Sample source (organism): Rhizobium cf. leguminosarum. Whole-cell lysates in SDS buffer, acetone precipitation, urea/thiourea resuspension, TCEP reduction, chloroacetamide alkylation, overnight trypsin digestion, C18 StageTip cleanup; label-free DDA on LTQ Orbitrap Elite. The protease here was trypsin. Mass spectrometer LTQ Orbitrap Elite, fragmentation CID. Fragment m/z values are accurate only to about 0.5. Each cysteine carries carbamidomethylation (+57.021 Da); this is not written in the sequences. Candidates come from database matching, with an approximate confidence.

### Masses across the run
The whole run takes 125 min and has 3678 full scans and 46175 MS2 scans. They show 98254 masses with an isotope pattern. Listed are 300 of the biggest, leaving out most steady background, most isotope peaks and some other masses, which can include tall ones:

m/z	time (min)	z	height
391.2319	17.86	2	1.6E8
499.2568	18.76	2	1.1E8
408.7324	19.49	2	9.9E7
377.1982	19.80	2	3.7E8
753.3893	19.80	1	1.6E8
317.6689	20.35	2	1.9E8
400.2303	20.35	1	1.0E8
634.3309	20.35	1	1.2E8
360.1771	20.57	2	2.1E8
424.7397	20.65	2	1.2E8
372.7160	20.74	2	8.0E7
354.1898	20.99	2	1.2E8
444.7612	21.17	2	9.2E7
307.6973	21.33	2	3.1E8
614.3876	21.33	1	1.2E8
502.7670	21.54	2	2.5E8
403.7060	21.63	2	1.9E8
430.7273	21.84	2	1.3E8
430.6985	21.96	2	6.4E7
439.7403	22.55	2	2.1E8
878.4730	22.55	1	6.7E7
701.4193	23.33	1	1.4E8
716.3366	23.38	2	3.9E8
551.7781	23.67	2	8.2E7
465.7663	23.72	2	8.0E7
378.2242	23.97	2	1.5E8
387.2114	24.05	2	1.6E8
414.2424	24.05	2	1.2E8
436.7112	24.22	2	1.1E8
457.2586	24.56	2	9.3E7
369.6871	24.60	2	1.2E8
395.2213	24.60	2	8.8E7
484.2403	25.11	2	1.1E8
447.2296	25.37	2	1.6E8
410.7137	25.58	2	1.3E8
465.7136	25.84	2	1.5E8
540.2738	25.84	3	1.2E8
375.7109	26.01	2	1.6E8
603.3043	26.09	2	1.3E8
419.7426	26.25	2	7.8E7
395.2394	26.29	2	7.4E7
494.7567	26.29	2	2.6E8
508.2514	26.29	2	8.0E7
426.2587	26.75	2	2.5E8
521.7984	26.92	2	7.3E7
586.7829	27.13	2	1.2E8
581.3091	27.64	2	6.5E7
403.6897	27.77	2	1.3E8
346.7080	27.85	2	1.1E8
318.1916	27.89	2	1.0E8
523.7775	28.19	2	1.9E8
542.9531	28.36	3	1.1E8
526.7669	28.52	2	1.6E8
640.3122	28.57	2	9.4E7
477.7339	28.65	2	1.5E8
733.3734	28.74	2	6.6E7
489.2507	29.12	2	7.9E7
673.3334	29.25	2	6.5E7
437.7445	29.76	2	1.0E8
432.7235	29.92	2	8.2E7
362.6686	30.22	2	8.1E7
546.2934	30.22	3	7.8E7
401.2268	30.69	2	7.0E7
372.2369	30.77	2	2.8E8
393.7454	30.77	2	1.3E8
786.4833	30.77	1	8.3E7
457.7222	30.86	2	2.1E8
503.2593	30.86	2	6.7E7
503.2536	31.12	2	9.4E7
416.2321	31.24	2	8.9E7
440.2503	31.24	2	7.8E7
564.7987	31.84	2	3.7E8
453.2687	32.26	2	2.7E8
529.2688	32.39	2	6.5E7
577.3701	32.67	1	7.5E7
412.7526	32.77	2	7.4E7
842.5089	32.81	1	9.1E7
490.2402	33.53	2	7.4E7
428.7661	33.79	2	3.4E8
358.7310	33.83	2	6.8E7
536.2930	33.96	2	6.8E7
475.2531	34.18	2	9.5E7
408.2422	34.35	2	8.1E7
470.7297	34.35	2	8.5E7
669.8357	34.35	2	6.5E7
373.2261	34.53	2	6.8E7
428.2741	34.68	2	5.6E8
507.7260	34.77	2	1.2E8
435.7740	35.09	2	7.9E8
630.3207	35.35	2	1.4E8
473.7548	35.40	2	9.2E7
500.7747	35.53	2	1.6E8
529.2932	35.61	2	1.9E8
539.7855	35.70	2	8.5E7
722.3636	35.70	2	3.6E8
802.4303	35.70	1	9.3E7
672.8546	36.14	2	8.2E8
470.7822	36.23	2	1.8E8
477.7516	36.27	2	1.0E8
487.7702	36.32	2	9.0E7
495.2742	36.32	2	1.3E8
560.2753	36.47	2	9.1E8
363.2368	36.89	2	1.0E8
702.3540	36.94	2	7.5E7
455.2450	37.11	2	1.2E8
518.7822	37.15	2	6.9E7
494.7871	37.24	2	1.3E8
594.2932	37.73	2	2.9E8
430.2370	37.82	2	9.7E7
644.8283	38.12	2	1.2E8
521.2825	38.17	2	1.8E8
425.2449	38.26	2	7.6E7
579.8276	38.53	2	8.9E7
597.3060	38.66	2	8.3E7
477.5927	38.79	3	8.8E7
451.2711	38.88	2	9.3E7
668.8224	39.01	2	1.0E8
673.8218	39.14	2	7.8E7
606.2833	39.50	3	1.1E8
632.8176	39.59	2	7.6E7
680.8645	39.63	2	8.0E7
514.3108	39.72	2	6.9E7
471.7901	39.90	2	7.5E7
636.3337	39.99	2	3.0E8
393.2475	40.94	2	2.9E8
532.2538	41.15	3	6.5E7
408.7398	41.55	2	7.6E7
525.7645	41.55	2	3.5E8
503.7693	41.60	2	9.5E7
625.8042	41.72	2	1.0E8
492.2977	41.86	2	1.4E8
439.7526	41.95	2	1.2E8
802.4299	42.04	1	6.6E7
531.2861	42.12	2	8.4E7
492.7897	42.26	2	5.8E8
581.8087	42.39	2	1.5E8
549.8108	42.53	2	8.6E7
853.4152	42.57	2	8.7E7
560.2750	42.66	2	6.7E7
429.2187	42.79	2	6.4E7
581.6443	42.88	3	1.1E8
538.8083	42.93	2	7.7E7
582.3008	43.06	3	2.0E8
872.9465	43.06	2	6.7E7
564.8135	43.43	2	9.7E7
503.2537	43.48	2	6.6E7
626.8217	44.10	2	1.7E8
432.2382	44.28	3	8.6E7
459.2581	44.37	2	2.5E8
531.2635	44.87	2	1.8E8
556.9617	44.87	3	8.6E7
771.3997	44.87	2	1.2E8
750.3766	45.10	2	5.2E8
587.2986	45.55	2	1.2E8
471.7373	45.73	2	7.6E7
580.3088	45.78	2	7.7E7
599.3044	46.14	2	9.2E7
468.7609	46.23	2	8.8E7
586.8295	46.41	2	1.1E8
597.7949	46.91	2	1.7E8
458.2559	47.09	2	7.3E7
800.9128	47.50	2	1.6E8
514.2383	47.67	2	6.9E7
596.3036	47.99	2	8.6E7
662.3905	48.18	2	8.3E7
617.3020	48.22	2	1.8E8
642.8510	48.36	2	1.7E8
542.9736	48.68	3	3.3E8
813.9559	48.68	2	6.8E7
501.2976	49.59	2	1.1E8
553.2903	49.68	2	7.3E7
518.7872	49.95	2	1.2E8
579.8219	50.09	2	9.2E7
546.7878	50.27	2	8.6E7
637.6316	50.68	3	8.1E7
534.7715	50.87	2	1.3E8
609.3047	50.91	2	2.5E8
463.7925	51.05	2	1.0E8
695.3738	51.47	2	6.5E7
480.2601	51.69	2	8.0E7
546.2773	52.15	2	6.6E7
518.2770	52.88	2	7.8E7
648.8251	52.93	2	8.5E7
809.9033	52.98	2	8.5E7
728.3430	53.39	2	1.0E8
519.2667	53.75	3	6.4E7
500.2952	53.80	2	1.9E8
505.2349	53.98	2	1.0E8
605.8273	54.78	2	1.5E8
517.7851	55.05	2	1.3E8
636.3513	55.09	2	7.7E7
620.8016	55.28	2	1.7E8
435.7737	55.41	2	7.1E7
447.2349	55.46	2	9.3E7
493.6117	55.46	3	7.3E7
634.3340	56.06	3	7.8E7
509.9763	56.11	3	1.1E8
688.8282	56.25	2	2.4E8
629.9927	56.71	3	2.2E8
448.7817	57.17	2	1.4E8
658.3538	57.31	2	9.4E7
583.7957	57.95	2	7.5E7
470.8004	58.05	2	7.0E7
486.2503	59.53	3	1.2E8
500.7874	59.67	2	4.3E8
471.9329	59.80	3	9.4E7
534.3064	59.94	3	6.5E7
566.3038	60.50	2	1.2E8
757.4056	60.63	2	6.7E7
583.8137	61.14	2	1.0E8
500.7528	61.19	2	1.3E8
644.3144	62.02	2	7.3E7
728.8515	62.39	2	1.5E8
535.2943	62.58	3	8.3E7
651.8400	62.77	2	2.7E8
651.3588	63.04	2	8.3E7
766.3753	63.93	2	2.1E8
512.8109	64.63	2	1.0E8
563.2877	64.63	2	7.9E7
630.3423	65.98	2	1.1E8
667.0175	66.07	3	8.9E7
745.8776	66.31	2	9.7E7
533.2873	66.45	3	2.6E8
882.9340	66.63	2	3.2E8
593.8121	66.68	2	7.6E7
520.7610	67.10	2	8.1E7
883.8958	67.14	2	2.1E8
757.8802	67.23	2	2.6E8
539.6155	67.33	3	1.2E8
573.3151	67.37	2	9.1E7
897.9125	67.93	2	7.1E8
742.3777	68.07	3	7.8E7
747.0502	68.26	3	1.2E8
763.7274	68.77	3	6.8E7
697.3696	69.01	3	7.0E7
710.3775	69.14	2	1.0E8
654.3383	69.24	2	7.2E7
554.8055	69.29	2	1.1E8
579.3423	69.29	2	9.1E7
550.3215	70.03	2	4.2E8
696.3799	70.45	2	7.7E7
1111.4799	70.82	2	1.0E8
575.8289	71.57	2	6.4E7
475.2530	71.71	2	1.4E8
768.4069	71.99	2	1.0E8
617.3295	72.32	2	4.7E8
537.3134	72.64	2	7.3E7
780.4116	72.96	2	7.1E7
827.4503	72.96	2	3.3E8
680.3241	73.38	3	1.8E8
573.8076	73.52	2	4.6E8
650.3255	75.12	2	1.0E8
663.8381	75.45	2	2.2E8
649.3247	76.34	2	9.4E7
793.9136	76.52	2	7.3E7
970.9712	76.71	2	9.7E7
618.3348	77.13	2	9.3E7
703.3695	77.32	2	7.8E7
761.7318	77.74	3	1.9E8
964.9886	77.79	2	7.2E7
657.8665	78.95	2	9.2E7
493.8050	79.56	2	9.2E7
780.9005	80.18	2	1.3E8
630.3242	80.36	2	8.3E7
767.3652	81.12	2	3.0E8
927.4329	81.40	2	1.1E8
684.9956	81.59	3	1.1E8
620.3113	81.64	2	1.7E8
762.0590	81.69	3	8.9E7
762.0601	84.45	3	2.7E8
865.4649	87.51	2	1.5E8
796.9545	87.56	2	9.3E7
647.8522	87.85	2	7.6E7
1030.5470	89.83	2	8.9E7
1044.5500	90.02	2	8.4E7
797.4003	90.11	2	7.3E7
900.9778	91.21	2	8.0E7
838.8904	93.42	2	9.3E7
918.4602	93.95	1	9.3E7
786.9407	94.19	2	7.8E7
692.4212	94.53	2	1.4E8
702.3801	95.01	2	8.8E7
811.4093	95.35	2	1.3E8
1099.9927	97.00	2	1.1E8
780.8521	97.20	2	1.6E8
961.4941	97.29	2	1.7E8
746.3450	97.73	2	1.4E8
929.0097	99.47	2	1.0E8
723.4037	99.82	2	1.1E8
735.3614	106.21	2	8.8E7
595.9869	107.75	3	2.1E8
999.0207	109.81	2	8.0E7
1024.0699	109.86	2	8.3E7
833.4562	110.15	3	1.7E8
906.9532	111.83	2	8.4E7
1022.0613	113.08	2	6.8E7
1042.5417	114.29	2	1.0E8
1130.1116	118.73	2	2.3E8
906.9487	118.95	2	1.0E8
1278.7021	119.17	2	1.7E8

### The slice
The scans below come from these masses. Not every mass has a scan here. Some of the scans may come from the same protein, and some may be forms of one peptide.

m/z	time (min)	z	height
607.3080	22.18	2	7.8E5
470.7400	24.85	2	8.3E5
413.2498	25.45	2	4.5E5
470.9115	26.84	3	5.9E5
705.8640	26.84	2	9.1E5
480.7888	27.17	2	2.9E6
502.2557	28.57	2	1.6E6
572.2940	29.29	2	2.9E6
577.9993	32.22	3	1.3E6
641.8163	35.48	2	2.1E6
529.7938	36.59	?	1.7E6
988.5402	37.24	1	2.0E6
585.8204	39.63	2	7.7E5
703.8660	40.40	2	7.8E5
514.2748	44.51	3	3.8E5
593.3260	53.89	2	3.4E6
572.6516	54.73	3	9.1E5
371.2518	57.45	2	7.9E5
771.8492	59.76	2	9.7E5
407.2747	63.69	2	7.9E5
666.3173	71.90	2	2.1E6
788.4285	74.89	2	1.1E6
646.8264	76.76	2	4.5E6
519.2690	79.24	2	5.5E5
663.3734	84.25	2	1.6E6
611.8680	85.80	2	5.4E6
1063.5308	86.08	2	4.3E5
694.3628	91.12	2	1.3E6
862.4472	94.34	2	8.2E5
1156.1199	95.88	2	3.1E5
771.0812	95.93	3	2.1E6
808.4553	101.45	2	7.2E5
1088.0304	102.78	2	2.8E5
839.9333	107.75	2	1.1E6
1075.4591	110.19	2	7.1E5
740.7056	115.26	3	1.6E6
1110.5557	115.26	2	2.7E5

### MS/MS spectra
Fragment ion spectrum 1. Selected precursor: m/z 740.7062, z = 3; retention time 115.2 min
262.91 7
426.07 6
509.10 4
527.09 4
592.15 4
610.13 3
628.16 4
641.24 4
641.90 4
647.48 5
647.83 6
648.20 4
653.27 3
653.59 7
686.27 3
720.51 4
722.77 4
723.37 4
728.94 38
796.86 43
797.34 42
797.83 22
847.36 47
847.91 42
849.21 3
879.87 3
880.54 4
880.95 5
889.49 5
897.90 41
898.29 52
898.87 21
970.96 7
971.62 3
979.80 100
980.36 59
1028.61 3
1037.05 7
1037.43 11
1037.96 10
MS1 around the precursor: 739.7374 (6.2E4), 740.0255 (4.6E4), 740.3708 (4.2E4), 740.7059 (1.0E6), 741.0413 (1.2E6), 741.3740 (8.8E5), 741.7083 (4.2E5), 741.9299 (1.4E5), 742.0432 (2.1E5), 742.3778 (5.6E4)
Best hit: FDYTTPIEETLEALHDVVK
ID confidence: 90%
Annotated peaks: 796.86 y14(2+), 847.36 y15(2+), 898.29 y16(2+), 979.80 y17(2+), 1037.05 y18(2+), 262.91 b2, 426.07 b3, 527.09 b4, 628.16 b5, 720.51 b12(2+), 880.95 b15(2+), 1037.96 b18(2+)

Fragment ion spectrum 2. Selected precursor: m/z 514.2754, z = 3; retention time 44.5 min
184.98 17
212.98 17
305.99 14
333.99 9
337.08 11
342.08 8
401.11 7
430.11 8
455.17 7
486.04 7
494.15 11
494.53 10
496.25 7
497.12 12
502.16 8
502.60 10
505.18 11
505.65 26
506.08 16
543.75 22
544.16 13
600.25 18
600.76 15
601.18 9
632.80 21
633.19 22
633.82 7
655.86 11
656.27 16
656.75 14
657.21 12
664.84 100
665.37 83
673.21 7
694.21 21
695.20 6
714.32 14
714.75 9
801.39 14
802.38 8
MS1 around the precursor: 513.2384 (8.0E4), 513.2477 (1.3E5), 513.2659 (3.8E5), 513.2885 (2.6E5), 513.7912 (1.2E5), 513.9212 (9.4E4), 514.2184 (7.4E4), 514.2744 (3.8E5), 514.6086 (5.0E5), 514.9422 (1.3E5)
Best hit: IVELVQADYPHTR
ID confidence: 90%
Could also be: IVEIGENIYTHPR (5%)
Another sequence also explains some of the peaks.
Annotated peaks under the best match: 673.21 y5, 430.11 y7(2+), 494.15 y8(2+), 543.75 y9(2+), 600.25 y10(2+), 664.84 y11(2+), 714.32 y12(2+), 212.98 b2, 455.17 b4, 633.19 b11(2+), 342.08 b3 or b6(2+)

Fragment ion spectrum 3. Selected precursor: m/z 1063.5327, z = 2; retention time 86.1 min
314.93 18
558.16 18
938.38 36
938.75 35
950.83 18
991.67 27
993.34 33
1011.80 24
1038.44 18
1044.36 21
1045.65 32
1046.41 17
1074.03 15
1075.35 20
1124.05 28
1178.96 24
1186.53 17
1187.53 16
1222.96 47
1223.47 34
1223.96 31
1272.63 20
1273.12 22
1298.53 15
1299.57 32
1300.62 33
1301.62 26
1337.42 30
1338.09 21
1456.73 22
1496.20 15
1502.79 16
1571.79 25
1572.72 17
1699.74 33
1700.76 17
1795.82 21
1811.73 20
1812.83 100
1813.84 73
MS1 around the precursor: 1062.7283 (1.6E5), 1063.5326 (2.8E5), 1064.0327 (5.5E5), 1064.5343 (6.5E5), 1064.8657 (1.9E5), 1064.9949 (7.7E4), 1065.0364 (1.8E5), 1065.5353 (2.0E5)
Best hit: AAVDAGADGVNFYNYGLIPAK
ID confidence: 60%
Annotated peaks: 314.93 y3, 1038.44 y9, 1299.57 y11, 1811.73 b18

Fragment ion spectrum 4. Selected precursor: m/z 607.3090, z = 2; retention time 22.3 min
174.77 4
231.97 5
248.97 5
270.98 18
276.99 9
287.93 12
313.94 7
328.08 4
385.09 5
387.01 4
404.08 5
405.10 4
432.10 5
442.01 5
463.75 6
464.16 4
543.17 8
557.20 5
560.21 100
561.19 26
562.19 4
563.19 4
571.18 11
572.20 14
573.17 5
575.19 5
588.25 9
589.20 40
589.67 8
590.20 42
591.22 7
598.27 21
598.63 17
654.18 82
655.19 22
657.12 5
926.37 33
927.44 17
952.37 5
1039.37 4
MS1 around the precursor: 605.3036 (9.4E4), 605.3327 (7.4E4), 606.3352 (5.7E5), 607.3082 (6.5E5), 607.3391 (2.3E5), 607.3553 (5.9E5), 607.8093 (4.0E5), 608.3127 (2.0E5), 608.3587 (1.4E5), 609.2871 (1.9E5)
Best hit: MRPGPN(+0.98)GAGLSR
ID confidence: 99%
Annotated peaks: 432.10 y4, 560.21 y6, 926.37 y10, 463.75 y10(2+), 287.93 b2, 385.09 b3, 442.01 b4, 654.18 b6, 952.37 b10, 1039.37 b11, 543.17 y6-17, 270.98 b2-17, 598.27 prec-18(2+), 561.19 y6 13C, 655.19 b6 13C, 927.44 y10 13C

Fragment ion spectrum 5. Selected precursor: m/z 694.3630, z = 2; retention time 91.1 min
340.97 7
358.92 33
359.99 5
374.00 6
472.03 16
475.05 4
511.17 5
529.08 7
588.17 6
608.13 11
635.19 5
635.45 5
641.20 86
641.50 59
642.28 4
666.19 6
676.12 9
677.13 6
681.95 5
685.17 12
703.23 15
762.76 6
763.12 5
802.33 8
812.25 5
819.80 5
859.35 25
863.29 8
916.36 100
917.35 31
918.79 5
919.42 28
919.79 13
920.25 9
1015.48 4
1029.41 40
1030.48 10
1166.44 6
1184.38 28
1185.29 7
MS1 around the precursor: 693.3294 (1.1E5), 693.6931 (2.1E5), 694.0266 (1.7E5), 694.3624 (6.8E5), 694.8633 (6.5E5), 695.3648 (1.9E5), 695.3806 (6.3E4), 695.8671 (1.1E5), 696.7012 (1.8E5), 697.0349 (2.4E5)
Best hit: DGWLGGVDLTAVGK
ID confidence: 99%
Annotated peaks: 374.00 y4, 475.05 y5, 588.17 y6, 703.23 y7, 802.33 y8, 859.35 y9, 916.36 y10, 1029.41 y11, 608.13 y12(2+), 358.92 b3, 472.03 b4, 529.08 b5, 1184.38 b12, 340.97 b3-18, 511.17 b5-18, 1166.44 b12-18, 359.99 b3 13C, 917.35 y10 13C, 1030.48 y11 13C, 1185.29 b12 13C

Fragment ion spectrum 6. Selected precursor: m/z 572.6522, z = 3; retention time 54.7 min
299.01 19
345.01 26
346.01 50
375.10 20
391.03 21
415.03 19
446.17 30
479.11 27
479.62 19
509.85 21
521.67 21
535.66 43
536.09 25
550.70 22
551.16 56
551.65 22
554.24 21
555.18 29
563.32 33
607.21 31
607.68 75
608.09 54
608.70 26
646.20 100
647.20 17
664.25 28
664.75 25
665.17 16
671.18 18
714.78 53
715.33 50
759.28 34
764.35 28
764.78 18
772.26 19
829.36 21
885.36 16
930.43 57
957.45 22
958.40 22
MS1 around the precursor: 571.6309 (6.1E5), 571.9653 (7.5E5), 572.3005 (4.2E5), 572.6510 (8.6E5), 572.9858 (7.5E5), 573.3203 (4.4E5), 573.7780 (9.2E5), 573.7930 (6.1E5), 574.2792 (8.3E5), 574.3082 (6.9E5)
Best hit: LGKPFSQAQLAEAISR
ID confidence: 90%
Annotated peaks: 375.10 y3, 446.17 y4, 646.20 y6, 759.28 y7, 299.01 b3, 829.36 b8, 415.03 b8(2+), 957.45 b9, 479.11 b9(2+), 535.66 b10(2+), 671.18 b13(2+), 764.35 y14-18(2+), 647.20 y6 13C

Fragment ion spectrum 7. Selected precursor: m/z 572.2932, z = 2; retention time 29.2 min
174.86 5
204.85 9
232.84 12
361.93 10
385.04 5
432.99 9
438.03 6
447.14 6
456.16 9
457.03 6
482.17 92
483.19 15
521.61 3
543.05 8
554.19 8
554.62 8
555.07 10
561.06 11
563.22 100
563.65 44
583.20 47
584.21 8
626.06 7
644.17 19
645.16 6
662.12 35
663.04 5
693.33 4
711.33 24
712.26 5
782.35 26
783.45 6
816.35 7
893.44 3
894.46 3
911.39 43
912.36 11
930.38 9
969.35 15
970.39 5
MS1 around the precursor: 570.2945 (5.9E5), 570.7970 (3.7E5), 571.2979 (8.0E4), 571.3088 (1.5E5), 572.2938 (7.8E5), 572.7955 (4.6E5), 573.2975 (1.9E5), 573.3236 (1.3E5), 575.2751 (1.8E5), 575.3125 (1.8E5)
Best hit: TMEAQTPPIR
ID confidence: 99%
Annotated peaks: 174.86 y1, 385.04 y3, 482.17 y4, 583.20 y5, 711.33 y6, 782.35 y7, 911.39 y8, 456.16 y8(2+), 521.61 y9(2+), 232.84 b2, 361.93 b3, 432.99 b4, 561.06 b5, 662.12 b6, 969.35 b9, 693.33 y6-18, 893.44 y8-18, 447.14 y8-18(2+), 543.05 b5-18, 644.17 b6-18, 204.85 a2, 563.22 prec-18(2+), 483.19 y4 13C, 584.21 y5 13C, 663.04 b6 13C, 712.26 y6 13C, 783.45 y7 13C, 912.36 y8 13C, 970.39 b9 13C

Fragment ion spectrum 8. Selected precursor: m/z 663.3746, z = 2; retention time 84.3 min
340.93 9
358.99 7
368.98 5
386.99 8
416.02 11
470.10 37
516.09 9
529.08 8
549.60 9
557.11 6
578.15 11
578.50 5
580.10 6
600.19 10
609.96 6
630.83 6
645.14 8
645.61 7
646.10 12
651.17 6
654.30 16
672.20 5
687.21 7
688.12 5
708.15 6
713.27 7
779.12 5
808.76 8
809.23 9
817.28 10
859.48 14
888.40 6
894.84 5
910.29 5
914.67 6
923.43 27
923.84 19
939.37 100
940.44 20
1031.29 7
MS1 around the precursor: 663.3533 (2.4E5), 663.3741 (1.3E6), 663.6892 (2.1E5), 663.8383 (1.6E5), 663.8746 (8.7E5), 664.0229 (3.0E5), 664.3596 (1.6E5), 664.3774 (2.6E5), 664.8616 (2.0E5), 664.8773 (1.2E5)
Best hit: ESGLPEIALGLAR
ID confidence: 99%
Annotated peaks: 416.02 y4, 529.08 y5, 600.19 y6, 713.27 y7, 939.37 y9, 470.10 y9(2+), 386.99 b4, 910.29 b9, 368.98 b4-18, 708.15 b7-18, 654.30 prec-18(2+), 940.44 y9 13C

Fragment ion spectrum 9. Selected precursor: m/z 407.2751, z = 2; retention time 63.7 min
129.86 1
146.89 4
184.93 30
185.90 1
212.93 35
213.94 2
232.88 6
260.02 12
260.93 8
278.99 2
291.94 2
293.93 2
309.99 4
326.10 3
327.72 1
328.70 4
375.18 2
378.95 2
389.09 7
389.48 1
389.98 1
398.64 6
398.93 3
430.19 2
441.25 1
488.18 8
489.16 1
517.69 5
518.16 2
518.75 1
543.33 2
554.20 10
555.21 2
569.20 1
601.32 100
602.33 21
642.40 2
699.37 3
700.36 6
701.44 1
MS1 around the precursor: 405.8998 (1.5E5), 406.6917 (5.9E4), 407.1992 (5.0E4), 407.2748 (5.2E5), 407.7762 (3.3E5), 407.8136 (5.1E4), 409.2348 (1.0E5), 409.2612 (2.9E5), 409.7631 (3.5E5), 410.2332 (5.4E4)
Best hit: IVLIDLK
ID confidence: 99%
Annotated peaks: 146.89 y1, 260.02 y2, 488.18 y4, 601.32 y5, 700.36 y6, 212.93 b2, 326.10 b3, 554.20 b5, 184.93 a2, 489.16 y4 13C, 555.21 b5 13C, 602.33 y5 13C, 701.44 y6 13C

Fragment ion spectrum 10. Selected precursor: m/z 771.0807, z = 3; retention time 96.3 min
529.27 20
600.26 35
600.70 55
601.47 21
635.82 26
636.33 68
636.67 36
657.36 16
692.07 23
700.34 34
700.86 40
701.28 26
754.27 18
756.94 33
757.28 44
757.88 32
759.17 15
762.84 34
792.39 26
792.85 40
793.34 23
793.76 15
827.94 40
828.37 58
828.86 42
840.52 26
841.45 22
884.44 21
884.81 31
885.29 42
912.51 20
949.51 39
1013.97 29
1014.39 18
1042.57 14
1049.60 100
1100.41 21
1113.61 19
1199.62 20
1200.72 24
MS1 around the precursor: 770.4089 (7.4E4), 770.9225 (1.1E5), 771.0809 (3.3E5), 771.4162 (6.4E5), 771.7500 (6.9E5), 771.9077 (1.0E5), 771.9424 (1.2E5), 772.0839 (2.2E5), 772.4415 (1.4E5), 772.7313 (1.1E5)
Best hit: LTAEEIAALEAPYVPHAIAGFK
ID confidence: 90%
Annotated peaks: 840.52 y8, 1199.62 y11, 600.70 y11(2+), 636.33 y12(2+), 700.86 y13(2+), 757.28 y14(2+), 792.85 y15(2+), 828.37 y16(2+), 884.81 y17(2+), 949.51 y18(2+), 1013.97 y19(2+), 657.36 b6, 912.51 b9

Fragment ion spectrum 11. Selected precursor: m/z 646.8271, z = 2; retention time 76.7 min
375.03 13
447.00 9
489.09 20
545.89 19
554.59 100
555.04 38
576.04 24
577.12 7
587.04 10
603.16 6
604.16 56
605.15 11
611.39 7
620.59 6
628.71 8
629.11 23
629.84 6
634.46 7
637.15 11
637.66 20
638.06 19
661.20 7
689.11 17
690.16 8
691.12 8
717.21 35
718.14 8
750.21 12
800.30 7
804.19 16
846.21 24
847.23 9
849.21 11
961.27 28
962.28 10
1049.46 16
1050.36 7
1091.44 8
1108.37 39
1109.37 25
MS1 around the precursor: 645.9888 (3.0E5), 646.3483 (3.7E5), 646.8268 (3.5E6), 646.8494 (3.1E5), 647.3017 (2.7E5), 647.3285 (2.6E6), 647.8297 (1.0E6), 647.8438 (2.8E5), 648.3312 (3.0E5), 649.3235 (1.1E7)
Best hit: AIFDEIDNSLR
ID confidence: 99%
Annotated peaks: 375.03 y3, 489.09 y4, 604.16 y5, 717.21 y6, 846.21 y7, 961.27 y8, 1108.37 y9, 554.59 y9(2+), 611.39 y10(2+), 447.00 b4, 576.04 b5, 689.11 b6, 804.19 b7, 587.04 y5-17, 661.20 a6, 637.66 prec-18(2+), 577.12 b5 13C, 605.15 y5 13C, 690.16 b6 13C, 718.14 y6 13C, 847.23 y7 13C, 962.28 y8 13C, 1109.37 y9 13C

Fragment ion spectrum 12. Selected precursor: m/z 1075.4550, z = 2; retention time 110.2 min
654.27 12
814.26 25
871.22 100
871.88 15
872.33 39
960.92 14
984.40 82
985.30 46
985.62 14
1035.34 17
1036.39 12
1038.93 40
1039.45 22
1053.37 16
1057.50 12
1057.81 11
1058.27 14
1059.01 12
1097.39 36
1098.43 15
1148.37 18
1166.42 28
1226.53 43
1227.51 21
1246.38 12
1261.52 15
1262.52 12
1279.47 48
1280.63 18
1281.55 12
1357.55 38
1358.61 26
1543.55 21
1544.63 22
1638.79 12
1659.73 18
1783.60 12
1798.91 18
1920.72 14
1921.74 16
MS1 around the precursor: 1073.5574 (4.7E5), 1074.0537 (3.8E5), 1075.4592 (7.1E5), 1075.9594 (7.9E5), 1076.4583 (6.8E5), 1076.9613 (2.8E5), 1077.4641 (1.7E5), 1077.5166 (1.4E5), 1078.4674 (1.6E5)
Best hit: FGEGTDWMEILGCGMVHPN
ID confidence: 99%
Annotated peaks: 654.27 y6, 814.26 y7, 871.22 y8, 984.40 y9, 1097.39 y10, 1226.53 y11, 1357.55 y12, 1543.55 y13, 1053.37 b9, 1166.42 b10, 1279.47 b11, 1783.60 b16, 1920.72 b17, 960.92 b17(2+), 1035.34 b9-18, 1148.37 b10-18, 1261.52 b11-18, 985.30 y9 13C, 1036.39 b9-18 13C, 1098.43 y10 13C, 1227.51 y11 13C, 1262.52 b11-18 13C, 1280.63 b11 13C, 1358.61 y12 13C, 1544.63 y13 13C, 1921.74 b17 13C

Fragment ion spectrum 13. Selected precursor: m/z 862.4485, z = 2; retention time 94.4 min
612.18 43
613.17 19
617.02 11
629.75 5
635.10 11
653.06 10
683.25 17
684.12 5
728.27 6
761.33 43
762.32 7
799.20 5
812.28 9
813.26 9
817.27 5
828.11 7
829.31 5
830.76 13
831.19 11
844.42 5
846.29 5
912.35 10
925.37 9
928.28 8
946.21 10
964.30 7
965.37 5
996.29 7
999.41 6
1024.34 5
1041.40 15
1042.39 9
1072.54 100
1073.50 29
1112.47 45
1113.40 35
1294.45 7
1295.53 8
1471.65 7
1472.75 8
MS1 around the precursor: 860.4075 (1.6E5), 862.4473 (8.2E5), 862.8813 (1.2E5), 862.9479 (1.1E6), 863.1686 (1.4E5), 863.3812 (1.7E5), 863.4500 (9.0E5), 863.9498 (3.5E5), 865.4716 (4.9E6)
Best hit: LTAEEIAALEAPYVPH
ID confidence: 80%
Annotated peaks: 612.18 y5, 683.25 y6, 812.28 y7, 925.37 y8, 996.29 y9, 728.27 b7, 799.20 b8, 912.35 b9, 1041.40 b10, 1112.47 b11, 1471.65 b14, 613.17 y5 13C, 684.12 y6 13C, 1042.39 b10 13C, 1113.40 b11 13C

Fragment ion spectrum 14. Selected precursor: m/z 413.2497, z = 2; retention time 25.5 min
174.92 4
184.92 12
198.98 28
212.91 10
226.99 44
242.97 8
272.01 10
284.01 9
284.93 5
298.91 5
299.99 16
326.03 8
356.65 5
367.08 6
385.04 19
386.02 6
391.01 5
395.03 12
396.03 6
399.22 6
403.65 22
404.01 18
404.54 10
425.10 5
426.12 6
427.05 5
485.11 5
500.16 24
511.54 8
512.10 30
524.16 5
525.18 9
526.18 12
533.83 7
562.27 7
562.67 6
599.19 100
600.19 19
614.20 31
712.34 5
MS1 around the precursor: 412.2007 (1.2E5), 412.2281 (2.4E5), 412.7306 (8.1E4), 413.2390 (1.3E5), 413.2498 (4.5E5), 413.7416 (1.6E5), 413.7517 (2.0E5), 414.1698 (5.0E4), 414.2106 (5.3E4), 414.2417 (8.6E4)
Best hit: LLVNNPR
ID confidence: 45%
Could also be: ILVNNPR (45%)
The I/L forms fit the peaks equally well.
Annotated peaks under the best match: 174.92 y1, 272.01 y2, 386.02 y3, 500.16 y4, 599.19 y5, 299.99 y5(2+), 712.34 y6, 356.65 y6(2+), 226.99 b2, 326.03 b3, 198.98 a2, 526.18 a5, 404.01 prec-18(2+), 600.19 y5 13C

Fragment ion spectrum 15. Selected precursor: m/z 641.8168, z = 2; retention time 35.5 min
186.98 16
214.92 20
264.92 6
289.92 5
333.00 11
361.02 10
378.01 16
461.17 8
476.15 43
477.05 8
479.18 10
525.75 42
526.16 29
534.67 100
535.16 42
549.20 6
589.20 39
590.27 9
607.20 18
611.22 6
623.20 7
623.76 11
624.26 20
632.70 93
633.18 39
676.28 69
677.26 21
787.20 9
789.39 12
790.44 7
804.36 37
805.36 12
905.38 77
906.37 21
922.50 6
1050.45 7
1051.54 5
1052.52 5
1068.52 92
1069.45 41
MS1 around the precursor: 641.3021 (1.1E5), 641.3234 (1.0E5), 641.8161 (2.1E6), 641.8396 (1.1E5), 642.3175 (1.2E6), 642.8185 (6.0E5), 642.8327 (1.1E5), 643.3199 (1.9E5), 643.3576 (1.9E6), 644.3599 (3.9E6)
Best hit: TLYTQSIDADR
ID confidence: 99%
Annotated peaks: 289.92 y2, 361.02 y3, 476.15 y4, 589.20 y5, 676.28 y6, 804.36 y7, 905.38 y8, 1068.52 y9, 534.67 y9(2+), 214.92 b2, 378.01 b3, 479.18 b4, 607.20 b5, 922.50 b8, 787.20 y7-17, 1050.45 y9-18, 461.17 b4-18, 789.39 b7-18, 186.98 a2, 632.70 prec-18(2+), 477.05 y4 13C, 590.27 y5 13C, 805.36 y7 13C, 906.37 y8 13C, 1051.54 y9-18 13C, 1069.45 y9 13C

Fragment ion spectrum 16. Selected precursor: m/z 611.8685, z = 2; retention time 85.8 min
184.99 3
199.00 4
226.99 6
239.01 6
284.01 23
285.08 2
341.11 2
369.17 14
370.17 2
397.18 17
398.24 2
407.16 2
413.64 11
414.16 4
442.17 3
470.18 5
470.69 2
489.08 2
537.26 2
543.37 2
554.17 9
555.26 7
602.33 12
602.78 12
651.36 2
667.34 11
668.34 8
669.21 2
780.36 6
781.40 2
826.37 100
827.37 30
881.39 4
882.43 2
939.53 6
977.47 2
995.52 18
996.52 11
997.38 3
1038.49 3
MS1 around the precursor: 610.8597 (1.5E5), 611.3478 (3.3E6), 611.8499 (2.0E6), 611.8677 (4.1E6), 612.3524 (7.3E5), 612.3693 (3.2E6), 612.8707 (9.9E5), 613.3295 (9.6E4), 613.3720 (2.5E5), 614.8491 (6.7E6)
Best hit: IAVIPWSPLAR
ID confidence: 99%
Annotated peaks: 826.37 y7, 413.64 y7(2+), 939.53 y8, 470.18 y8(2+), 1038.49 y9, 184.99 b2, 284.01 b3, 397.18 b4, 977.47 b9, 341.11 y3-18, 369.17 a4, 602.78 prec-18(2+), 398.24 b4 13C, 827.37 y7 13C

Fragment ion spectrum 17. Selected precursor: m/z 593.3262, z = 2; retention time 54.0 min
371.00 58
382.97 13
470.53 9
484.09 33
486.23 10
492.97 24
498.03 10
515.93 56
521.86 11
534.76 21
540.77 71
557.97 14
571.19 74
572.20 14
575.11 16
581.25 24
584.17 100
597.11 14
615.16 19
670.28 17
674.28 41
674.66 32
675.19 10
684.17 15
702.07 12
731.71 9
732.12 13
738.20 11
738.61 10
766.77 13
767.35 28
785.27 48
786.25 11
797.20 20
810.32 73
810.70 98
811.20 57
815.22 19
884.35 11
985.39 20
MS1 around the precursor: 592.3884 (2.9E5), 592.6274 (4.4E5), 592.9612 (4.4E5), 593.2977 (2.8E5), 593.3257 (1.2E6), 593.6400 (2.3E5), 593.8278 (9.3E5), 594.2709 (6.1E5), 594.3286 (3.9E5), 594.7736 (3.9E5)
Best hit: AETVDVSLPVR
ID confidence: 99%
Annotated peaks: 371.00 y3, 484.09 y4, 571.19 y5, 670.28 y6, 785.27 y7, 884.35 y8, 985.39 y9, 515.93 b5, 615.16 b6, 702.07 b7, 815.22 b8, 382.97 b4-18, 498.03 b5-18, 597.11 b6-18, 684.17 b7-18, 797.20 b8-18, 584.17 prec-18(2+), 572.20 y5 13C, 786.25 y7 13C

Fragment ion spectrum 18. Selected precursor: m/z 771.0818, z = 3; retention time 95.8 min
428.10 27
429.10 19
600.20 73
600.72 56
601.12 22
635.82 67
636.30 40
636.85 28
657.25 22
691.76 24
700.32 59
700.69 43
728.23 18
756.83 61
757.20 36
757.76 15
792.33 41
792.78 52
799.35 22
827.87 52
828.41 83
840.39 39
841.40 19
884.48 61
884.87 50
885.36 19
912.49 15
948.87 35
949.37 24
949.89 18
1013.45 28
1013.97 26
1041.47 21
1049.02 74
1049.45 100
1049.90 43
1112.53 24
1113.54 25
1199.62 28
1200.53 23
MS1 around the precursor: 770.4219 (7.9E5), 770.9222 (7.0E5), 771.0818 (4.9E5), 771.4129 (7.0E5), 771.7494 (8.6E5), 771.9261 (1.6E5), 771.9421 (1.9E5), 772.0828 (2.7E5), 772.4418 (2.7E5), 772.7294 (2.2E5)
The same precursor as scan 10. Recurring here: that scan's b6, b9, y8, y11, y14(2+), y15(2+), y16(2+) and y17(2+).
Best hit: LTAEEIAALEAPYVPHAIAGFK
ID confidence: 99%
Annotated peaks: 840.39 y8, 1199.62 y11, 600.20 y11(2+), 635.82 y12(2+), 700.32 y13(2+), 756.83 y14(2+), 792.78 y15(2+), 828.41 y16(2+), 884.48 y17(2+), 948.87 y18(2+), 1013.45 y19(2+), 1049.45 y20(2+), 657.25 b6, 728.23 b7, 799.35 b8, 912.49 b9, 1041.47 b10, 1112.53 b11, 841.40 y8 13C, 1200.53 y11 13C

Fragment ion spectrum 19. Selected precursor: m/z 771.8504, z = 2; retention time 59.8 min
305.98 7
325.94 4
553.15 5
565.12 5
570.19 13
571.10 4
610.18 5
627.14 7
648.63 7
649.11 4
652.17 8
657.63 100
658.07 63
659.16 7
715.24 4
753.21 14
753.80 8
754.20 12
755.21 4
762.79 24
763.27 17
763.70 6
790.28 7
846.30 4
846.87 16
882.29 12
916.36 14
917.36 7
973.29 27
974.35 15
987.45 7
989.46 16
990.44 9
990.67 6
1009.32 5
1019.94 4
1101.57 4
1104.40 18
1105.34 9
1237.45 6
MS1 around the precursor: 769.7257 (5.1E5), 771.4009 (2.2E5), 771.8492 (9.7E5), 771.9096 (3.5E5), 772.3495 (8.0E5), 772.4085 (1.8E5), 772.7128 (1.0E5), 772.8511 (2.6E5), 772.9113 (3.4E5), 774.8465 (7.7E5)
Best hit: IDPIMGYTSSGDMR
ID confidence: 99%
Annotated peaks: 305.98 y2, 565.12 y5, 652.17 y6, 753.21 y7, 916.36 y8, 973.29 y9, 657.63 y12(2+), 715.24 y13(2+), 325.94 b3, 570.19 b5, 627.14 b6, 790.28 b7, 1237.45 b12, 610.18 b6-17, 1104.40 y10 or b11-18, 762.79 prec-18(2+), 571.10 b5 13C, 917.36 y8 13C, 974.35 y9 13C

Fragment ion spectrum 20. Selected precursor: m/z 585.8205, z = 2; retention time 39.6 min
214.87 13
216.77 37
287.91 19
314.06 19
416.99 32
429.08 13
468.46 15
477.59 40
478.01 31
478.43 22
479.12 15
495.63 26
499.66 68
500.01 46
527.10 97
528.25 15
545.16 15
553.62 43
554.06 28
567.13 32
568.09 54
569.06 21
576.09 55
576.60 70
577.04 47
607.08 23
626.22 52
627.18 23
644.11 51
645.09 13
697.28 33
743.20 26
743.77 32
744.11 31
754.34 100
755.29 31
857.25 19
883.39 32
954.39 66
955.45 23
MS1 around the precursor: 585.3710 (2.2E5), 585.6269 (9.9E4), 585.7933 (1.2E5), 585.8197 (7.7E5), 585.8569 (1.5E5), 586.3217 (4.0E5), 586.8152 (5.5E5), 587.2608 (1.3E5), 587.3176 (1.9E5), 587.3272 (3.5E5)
Best hit: SEAEGAVPVALK
ID confidence: 99%
Annotated peaks: 527.10 y5, 626.22 y6, 697.28 y7, 754.34 y8, 883.39 y9, 954.39 y10, 477.59 y10(2+), 216.77 b2, 287.91 b3, 416.99 b4, 545.16 b6, 644.11 b7, 314.06 y3-17 or y6(2+), 576.60 prec-18(2+), 528.25 y5 13C, 627.18 y6 13C, 645.09 b7 13C, 755.29 y8 13C, 955.45 y10 13C

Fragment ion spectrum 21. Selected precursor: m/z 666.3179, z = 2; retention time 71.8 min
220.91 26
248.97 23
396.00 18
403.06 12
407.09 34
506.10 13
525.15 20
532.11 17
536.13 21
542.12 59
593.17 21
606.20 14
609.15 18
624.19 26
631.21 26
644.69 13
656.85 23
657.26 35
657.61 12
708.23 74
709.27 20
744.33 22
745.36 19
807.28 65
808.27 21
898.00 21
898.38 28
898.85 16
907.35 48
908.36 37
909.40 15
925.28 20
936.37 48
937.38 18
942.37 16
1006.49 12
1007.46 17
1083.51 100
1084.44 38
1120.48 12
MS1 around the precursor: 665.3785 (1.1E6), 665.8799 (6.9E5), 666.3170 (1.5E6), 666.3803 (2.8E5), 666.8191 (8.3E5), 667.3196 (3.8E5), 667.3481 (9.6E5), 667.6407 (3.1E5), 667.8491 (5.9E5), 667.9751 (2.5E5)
Best hit: TFFEVDSVTMR
ID confidence: 99%
Annotated peaks: 407.09 y3, 506.10 y4, 593.17 y5, 708.23 y6, 807.28 y7, 936.37 y8, 1083.51 y9, 542.12 y9(2+), 248.97 b2, 396.00 b3, 525.15 b4, 624.19 b5, 925.28 b8, 606.20 b5-18, 907.35 b8-18, 220.91 a2, 657.26 prec-18(2+), 709.27 y6 13C, 937.38 y8 13C, 1084.44 y9 13C

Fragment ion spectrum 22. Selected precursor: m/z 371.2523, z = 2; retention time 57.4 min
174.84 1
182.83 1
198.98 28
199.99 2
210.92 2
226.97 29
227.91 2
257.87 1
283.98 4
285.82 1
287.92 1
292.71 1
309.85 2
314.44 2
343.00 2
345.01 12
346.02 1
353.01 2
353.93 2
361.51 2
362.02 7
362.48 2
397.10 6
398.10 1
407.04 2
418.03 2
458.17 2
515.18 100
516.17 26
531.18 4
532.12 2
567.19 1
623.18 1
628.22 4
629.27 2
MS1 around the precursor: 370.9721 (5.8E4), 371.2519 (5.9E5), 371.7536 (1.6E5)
Best hit: LLGIGLR
ID confidence: 65%
Could also be: LIGIGLR (30%)
The I/L forms fit the peaks equally well.
Annotated peaks under the best match: 345.01 y3, 458.17 y4, 515.18 y5, 628.22 y6, 226.97 b2, 283.98 b3, 397.10 b4, 198.98 a2, 362.02 prec-18(2+), 398.10 b4 13C, 516.17 y5 13C, 629.27 y6 13C

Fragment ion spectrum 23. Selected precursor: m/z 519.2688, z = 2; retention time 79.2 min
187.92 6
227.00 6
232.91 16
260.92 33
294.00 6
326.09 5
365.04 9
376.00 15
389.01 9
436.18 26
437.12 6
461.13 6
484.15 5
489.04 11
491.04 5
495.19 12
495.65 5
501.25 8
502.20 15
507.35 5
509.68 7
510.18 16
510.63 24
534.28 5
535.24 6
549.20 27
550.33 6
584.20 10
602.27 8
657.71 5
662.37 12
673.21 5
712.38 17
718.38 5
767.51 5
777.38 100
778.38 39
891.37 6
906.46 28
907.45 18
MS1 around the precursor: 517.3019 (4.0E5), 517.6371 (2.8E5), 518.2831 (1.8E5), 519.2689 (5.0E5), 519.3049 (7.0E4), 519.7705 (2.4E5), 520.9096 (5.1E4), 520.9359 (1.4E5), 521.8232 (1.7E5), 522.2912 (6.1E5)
Best hit: MEDLLAAFK
ID confidence: 99%
Annotated peaks: 294.00 y2, 365.04 y3, 436.18 y4, 549.20 y5, 662.37 y6, 777.38 y7, 389.01 y7(2+), 906.46 y8, 260.92 b2, 376.00 b3, 489.04 b4, 602.27 b5, 673.21 b6, 891.37 b8, 584.20 b5-18, 232.91 a2, 461.13 a4, 510.18 prec-18(2+), 437.12 y4 13C, 550.33 y5 13C, 778.38 y7 13C, 907.45 y8 13C

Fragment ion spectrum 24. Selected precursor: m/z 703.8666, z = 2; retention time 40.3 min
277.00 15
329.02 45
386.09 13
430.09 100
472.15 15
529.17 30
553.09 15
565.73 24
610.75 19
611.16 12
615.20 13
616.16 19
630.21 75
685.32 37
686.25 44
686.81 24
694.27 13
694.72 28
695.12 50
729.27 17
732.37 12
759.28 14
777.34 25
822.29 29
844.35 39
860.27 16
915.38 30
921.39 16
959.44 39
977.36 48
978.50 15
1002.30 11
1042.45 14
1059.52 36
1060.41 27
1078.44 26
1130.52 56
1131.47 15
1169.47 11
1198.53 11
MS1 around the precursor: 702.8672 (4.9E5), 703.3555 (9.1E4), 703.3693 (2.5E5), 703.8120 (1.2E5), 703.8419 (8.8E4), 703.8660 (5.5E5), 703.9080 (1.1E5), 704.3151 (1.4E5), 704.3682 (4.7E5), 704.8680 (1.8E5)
Best hit: IYAGSADVTVTPGR
ID confidence: 99%
Annotated peaks: 329.02 y3, 430.09 y4, 529.17 y5, 630.21 y6, 729.27 y7, 844.35 y8, 915.38 y9, 1002.30 y10, 1059.52 y11, 1130.52 y12, 565.73 y12(2+), 277.00 b2, 777.34 b8, 977.36 b10, 1078.44 b11, 1042.45 y11-17, 759.28 b8-18, 860.27 b9-18, 959.44 b10-18, 695.12 prec-18(2+), 978.50 b10 13C, 1131.47 y12 13C

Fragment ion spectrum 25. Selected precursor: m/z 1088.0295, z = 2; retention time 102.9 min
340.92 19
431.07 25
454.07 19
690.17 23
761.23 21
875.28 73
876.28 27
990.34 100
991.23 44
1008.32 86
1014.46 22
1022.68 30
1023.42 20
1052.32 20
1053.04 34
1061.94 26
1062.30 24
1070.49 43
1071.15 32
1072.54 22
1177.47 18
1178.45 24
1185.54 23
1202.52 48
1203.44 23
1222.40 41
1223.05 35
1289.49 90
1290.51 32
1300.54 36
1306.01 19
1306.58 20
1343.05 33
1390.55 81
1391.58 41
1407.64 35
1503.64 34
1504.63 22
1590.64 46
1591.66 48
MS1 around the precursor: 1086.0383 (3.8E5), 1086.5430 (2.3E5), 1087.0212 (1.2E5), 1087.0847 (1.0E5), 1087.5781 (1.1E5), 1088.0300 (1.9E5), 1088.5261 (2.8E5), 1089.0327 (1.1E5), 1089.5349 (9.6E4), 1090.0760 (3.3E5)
Best hit: MPQDLSLTSLVDNAMQGAQR
ID confidence: 99%
Annotated peaks: 431.07 y4, 690.17 y6, 761.23 y7, 875.28 y8, 990.34 y9, 1202.52 y11, 1289.49 y12, 1390.55 y13, 1503.64 y14, 1590.64 y15, 1022.68 y19(2+), 1185.54 b11, 1300.54 b12, 454.07 b4-18, 876.28 y8 13C, 991.23 y9 13C, 1203.44 y11 13C, 1290.51 y12 13C, 1391.58 y13 13C, 1504.63 y14 13C, 1591.66 y15 13C

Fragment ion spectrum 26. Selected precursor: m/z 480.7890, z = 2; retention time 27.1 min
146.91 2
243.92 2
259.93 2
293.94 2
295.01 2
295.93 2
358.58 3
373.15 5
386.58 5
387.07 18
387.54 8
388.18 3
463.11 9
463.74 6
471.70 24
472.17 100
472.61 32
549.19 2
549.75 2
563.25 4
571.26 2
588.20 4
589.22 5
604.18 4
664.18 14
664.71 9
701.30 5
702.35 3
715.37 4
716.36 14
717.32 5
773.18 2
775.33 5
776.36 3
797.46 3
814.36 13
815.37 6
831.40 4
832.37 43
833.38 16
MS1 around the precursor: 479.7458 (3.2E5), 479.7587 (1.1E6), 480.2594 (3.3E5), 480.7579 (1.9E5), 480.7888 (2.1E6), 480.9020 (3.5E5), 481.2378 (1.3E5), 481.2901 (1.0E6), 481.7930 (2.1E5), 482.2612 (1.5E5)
Best hit: KGSVSELLK
ID confidence: 99%
Annotated peaks: 146.91 y1, 373.15 y3, 589.22 y5, 775.33 y7, 832.37 y8, 588.20 b6, 701.30 b7, 814.36 b8, 797.46 b8-17, 472.17 prec-18(2+), 472.61 prec-17(2+), 776.36 y7 13C, 833.38 y8 13C

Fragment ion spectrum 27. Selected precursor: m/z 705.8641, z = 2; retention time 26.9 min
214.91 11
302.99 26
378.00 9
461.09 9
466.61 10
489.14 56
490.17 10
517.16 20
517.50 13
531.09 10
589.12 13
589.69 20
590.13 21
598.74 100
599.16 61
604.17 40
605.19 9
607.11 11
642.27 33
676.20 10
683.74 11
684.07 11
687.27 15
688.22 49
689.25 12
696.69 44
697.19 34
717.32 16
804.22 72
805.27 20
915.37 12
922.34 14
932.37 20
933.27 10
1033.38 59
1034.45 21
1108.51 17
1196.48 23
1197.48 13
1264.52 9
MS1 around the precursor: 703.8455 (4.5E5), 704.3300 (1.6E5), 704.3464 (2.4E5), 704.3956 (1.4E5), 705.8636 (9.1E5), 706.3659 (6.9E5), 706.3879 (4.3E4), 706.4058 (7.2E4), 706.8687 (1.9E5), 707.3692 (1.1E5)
Compared with scan 15, the neutral mass is about 128.09 Da heavier. Recurring here: that scan's b2, b3, b5 and b8. Shifted by that mass: scan 15's y3 to 489.14 (y4 here), y4 to 604.17 (y5 here), y5 to 717.32 (y6 here), y6 to 804.22 (y7 here), y7 to 932.37 (y8 here).
Best hit: TLYTQSIDADRK
ID confidence: 99%
Annotated peaks: 302.99 y2, 489.14 y4, 604.17 y5, 717.32 y6, 804.22 y7, 932.37 y8, 466.61 y8(2+), 1033.38 y9, 517.16 y9(2+), 1196.48 y10, 598.74 y10(2+), 214.91 b2, 378.00 b3, 607.11 b5, 922.34 b8, 1108.51 b10, 1264.52 b11, 915.37 y8-17, 589.69 y10-18(2+), 461.09 b4-18, 589.12 b5-18, 590.13 b5-17, 676.20 b6-18, 696.69 prec-18(2+), 490.17 y4 13C, 605.19 y5 13C, 805.27 y7 13C, 933.27 y8 13C, 1034.45 y9 13C, 1197.48 y10 13C

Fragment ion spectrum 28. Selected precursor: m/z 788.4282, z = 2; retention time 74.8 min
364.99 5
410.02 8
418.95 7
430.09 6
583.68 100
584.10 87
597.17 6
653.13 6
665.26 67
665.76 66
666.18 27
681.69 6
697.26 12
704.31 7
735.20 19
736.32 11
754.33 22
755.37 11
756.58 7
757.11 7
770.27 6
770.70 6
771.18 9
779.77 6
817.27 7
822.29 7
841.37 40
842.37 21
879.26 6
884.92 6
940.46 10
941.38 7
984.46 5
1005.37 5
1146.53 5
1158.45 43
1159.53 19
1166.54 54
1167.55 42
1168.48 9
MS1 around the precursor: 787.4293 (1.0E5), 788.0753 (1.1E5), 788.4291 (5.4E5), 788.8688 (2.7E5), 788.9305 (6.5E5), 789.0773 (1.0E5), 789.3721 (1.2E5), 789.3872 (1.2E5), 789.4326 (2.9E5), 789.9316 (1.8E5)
Best hit: VFYPEVSGPAVLAAR
ID confidence: 99%
Annotated peaks: 430.09 y4, 697.26 y7, 754.33 y8, 841.37 y9, 940.46 y10, 1166.54 y12, 583.68 y12(2+), 665.26 y13(2+), 410.02 b3, 735.20 b6, 822.29 b7, 879.26 b8, 1146.53 b11, 736.32 b6 13C, 755.37 y8 13C, 842.37 y9 13C, 941.38 y10 13C, 1167.55 y12 13C

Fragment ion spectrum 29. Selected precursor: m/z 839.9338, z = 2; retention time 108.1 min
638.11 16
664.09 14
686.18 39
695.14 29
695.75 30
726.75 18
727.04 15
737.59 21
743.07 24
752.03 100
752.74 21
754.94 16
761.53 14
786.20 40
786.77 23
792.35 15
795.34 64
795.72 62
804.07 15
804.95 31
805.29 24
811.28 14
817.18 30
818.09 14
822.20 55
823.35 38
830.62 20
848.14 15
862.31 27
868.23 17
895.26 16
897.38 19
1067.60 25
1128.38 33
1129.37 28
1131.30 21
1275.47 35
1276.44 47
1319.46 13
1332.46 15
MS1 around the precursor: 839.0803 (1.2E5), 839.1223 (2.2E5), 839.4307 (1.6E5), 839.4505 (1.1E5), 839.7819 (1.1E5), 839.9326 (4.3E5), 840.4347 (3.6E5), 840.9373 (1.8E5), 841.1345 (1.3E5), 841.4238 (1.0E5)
Best hit: GFRPLDMPTLFGGLSA
ID confidence: 99%
Annotated peaks: 664.09 y7, 862.31 y9, 811.28 y15(2+), 686.18 b6, 817.18 b7, 1128.38 b10, 1275.47 b11, 1332.46 b12, 752.03 b14(2+), 795.34 b15(2+), 830.62 prec-18(2+), 818.09 b7 13C, 1129.37 b10 13C

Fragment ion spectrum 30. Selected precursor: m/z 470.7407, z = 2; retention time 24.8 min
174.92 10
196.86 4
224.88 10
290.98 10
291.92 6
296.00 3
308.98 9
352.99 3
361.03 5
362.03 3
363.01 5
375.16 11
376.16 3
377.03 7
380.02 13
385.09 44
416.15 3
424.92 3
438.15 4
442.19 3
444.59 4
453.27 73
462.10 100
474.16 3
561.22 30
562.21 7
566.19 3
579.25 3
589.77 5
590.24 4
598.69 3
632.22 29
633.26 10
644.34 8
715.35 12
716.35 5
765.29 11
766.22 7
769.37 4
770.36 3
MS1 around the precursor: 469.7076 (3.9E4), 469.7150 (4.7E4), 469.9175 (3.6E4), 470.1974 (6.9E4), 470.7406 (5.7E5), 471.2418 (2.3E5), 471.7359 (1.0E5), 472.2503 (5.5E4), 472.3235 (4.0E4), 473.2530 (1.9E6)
Best hit: GNHAWSLR
ID confidence: 99%
Annotated peaks: 174.92 y1, 375.16 y3, 561.22 y4, 632.22 y5, 769.37 y6, 385.09 y6(2+), 442.19 y7(2+), 308.98 b3, 380.02 b4, 566.19 b5, 766.22 b7, 290.98 b3-18, 363.01 b4-17, 462.10 prec-18(2+), 376.16 y3 13C, 562.21 y4 13C, 633.26 y5 13C

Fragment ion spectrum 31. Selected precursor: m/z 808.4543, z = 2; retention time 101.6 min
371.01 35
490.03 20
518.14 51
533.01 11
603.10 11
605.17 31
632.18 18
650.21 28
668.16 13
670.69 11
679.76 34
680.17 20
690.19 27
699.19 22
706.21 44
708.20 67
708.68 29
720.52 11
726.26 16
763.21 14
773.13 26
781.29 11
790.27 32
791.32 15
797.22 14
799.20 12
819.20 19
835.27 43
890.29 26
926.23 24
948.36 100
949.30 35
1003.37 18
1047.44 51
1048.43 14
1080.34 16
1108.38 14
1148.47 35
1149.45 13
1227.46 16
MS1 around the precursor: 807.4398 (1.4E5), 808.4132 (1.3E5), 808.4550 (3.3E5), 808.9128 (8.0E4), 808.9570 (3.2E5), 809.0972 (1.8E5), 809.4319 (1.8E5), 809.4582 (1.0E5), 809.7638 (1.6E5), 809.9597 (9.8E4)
Best hit: SLGPLTVIETSFPVR
ID confidence: 99%
Annotated peaks: 371.01 y3, 518.14 y4, 605.17 y5, 706.21 y6, 835.27 y7, 948.36 y8, 1047.44 y9, 1148.47 y10, 679.76 y12(2+), 708.20 y13(2+), 668.16 b7, 781.29 b8, 670.69 y12-18(2+), 650.21 b7-18, 1227.46 b12-18, 799.20 prec-18(2+), 949.30 y8 13C, 1048.43 y9 13C, 1149.45 y10 13C

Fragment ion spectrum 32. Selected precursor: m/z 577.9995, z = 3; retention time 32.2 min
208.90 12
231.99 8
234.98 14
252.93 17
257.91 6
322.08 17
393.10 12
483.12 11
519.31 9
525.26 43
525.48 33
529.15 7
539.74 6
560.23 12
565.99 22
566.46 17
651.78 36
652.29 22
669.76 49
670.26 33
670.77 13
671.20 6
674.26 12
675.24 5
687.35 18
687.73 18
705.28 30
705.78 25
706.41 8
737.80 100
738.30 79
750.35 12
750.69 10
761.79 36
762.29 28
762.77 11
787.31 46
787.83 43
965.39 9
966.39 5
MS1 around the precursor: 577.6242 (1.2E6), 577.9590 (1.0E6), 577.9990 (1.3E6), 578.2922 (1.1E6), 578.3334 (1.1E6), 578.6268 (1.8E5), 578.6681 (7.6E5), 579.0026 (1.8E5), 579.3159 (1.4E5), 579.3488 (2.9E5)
Best hit: SAVTAPIIGASKPNHLR
ID confidence: 65%
Annotated peaks: 651.78 y12(2+), 687.73 y13(2+), 737.80 y14(2+), 787.31 y15(2+), 525.48 y15(3+), 257.91 b3, 539.74 b12-18(2+)

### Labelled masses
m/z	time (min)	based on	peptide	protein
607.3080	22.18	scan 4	MRPGPN(+0.98)GAGLSR	Alcohol dehydrogenase (A0A179BTB7)
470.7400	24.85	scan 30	GNHAWSLR	Alcohol dehydrogenase (A0A179BTB7)
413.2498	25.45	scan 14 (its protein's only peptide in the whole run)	LLVNNPR (I or L uncertain)	Alcohol dehydrogenase 2 (A0A1B1CHX5) (rests on one peptide)
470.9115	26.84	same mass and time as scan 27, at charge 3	TLYTQSIDADRK	Alcohol dehydrogenase (A0A179BTB7)
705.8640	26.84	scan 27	TLYTQSIDADRK	Alcohol dehydrogenase (A0A179BTB7)
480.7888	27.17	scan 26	KGSVSELLK	pheS
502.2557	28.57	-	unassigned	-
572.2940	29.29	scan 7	TMEAQTPPIR	a variant or close relative of pheS
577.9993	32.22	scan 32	SAVTAPIIGASKPNHLR (uncertain)	Alcohol dehydrogenase (A0A179BTB7), if the peptide is right
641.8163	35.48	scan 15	TLYTQSIDADR	Alcohol dehydrogenase (A0A179BTB7)
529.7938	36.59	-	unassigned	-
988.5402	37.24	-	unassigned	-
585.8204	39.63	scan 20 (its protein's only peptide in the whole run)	SEAEGAVPVALK	beta-N-acetylhexosaminidase (A0A154IQE1) (rests on one peptide)
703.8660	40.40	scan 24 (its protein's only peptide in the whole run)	IYAGSADVTVTPGR	DUF2207 domain-containing protein (A0A154IE01) (rests on one peptide)
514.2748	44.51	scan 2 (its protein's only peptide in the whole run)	IVELVQADYPHTR	Potassium transporter TrkA (A0A7Y2RBD3) (rests on one peptide)
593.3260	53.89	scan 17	AETVDVSLPVR	pheS
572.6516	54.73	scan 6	LGKPFSQAQLAEAISR	histidine kinase (A0A7Y2QZZ3)
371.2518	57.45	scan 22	LLGIGLR (I or L uncertain)	Alanine-rich protein SCI7.12c (A0A7Y2RAX6)
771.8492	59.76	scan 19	IDPIMGYTSSGDMR	NADH-ubiquinone oxidoreductase (A0A154IEX3)
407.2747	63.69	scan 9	IVLIDLK	Alanine-rich protein SCI7.12c (A0A7Y2RAX6)
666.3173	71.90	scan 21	TFFEVDSVTMR	pheS
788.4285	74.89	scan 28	VFYPEVSGPAVLAAR	Alanine-rich protein SCI7.12c (A0A7Y2RAX6)
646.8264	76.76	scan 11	AIFDEIDNSLR	Alcohol dehydrogenase (A0A179BTB7)
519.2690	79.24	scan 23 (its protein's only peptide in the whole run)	MEDLLAAFK	Flp pilus assembly protein TadG (A0A7Z0E170) (rests on one peptide)
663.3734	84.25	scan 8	ESGLPEIALGLAR	histidine kinase (A0A7Y2QZZ3)
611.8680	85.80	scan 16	IAVIPWSPLAR	Alcohol dehydrogenase (A0A179BTB7)
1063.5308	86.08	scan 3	AAVDAGADGVNFYNYGLIPAK (uncertain)	Alanine-rich protein SCI7.12c (A0A7Y2RAX6), if the peptide is right
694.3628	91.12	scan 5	DGWLGGVDLTAVGK	Alanine-rich protein SCI7.12c (A0A7Y2RAX6)
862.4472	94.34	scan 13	LTAEEIAALEAPYVPH (uncertain)	Alcohol dehydrogenase (A0A179BTB7), if the peptide is right
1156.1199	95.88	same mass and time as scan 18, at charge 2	LTAEEIAALEAPYVPHAIAGFK	Alcohol dehydrogenase (A0A179BTB7)
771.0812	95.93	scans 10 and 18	LTAEEIAALEAPYVPHAIAGFK	Alcohol dehydrogenase (A0A179BTB7)
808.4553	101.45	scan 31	SLGPLTVIETSFPVR	histidine kinase (A0A7Y2QZZ3)
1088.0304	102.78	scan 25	MPQDLSLTSLVDNAMQGAQR	histidine kinase (A0A7Y2QZZ3)
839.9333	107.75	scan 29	GFRPLDMPTLFGGLSA	pheS
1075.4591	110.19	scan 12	FGEGTDWMEILGCGMVHPN	pheS
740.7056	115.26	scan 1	FDYTTPIEETLEALHDVVK	Alcohol dehydrogenase (A0A179BTB7)
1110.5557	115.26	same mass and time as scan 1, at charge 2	FDYTTPIEETLEALHDVVK	Alcohol dehydrogenase (A0A179BTB7)

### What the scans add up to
- Scans 1, 4, 10, 11, 15, 16, 18, 27 and 30: 8 peptides of Alcohol dehydrogenase (A4U53_22475, A0A179BTB7, Rhizobium leguminosarum). These scans cover residues 29-36, 93-104, 106-116, 131-149, 208-218, 240-251 and 305-326 of its 326 residues. Scans 13 and 32 may belong here too.
- Scans 5, 9, 22 and 28: 4 peptides of Alanine-rich protein SCI7.12c (HLI17_30880, A0A7Y2RAX6, Rhizobium laguerreae). These scans cover residues 284-304 and 337-358 of its 394 residues. Scan 3 may belong here too.
- Scans 6, 8, 25 and 31: 4 peptides of histidine kinase (HLI17_00585, A0A7Y2QZZ3, Rhizobium laguerreae). These scans cover residues 199-211, 311-330, 368-382 and 624-639 of its 642 residues.
- Scans 7, 12, 17, 21, 26 and 29: 6 peptides of Phenylalanine--tRNA ligase alpha subunit (pheS, B5ZXS0, Rhizobium leguminosarum) or of its close relatives.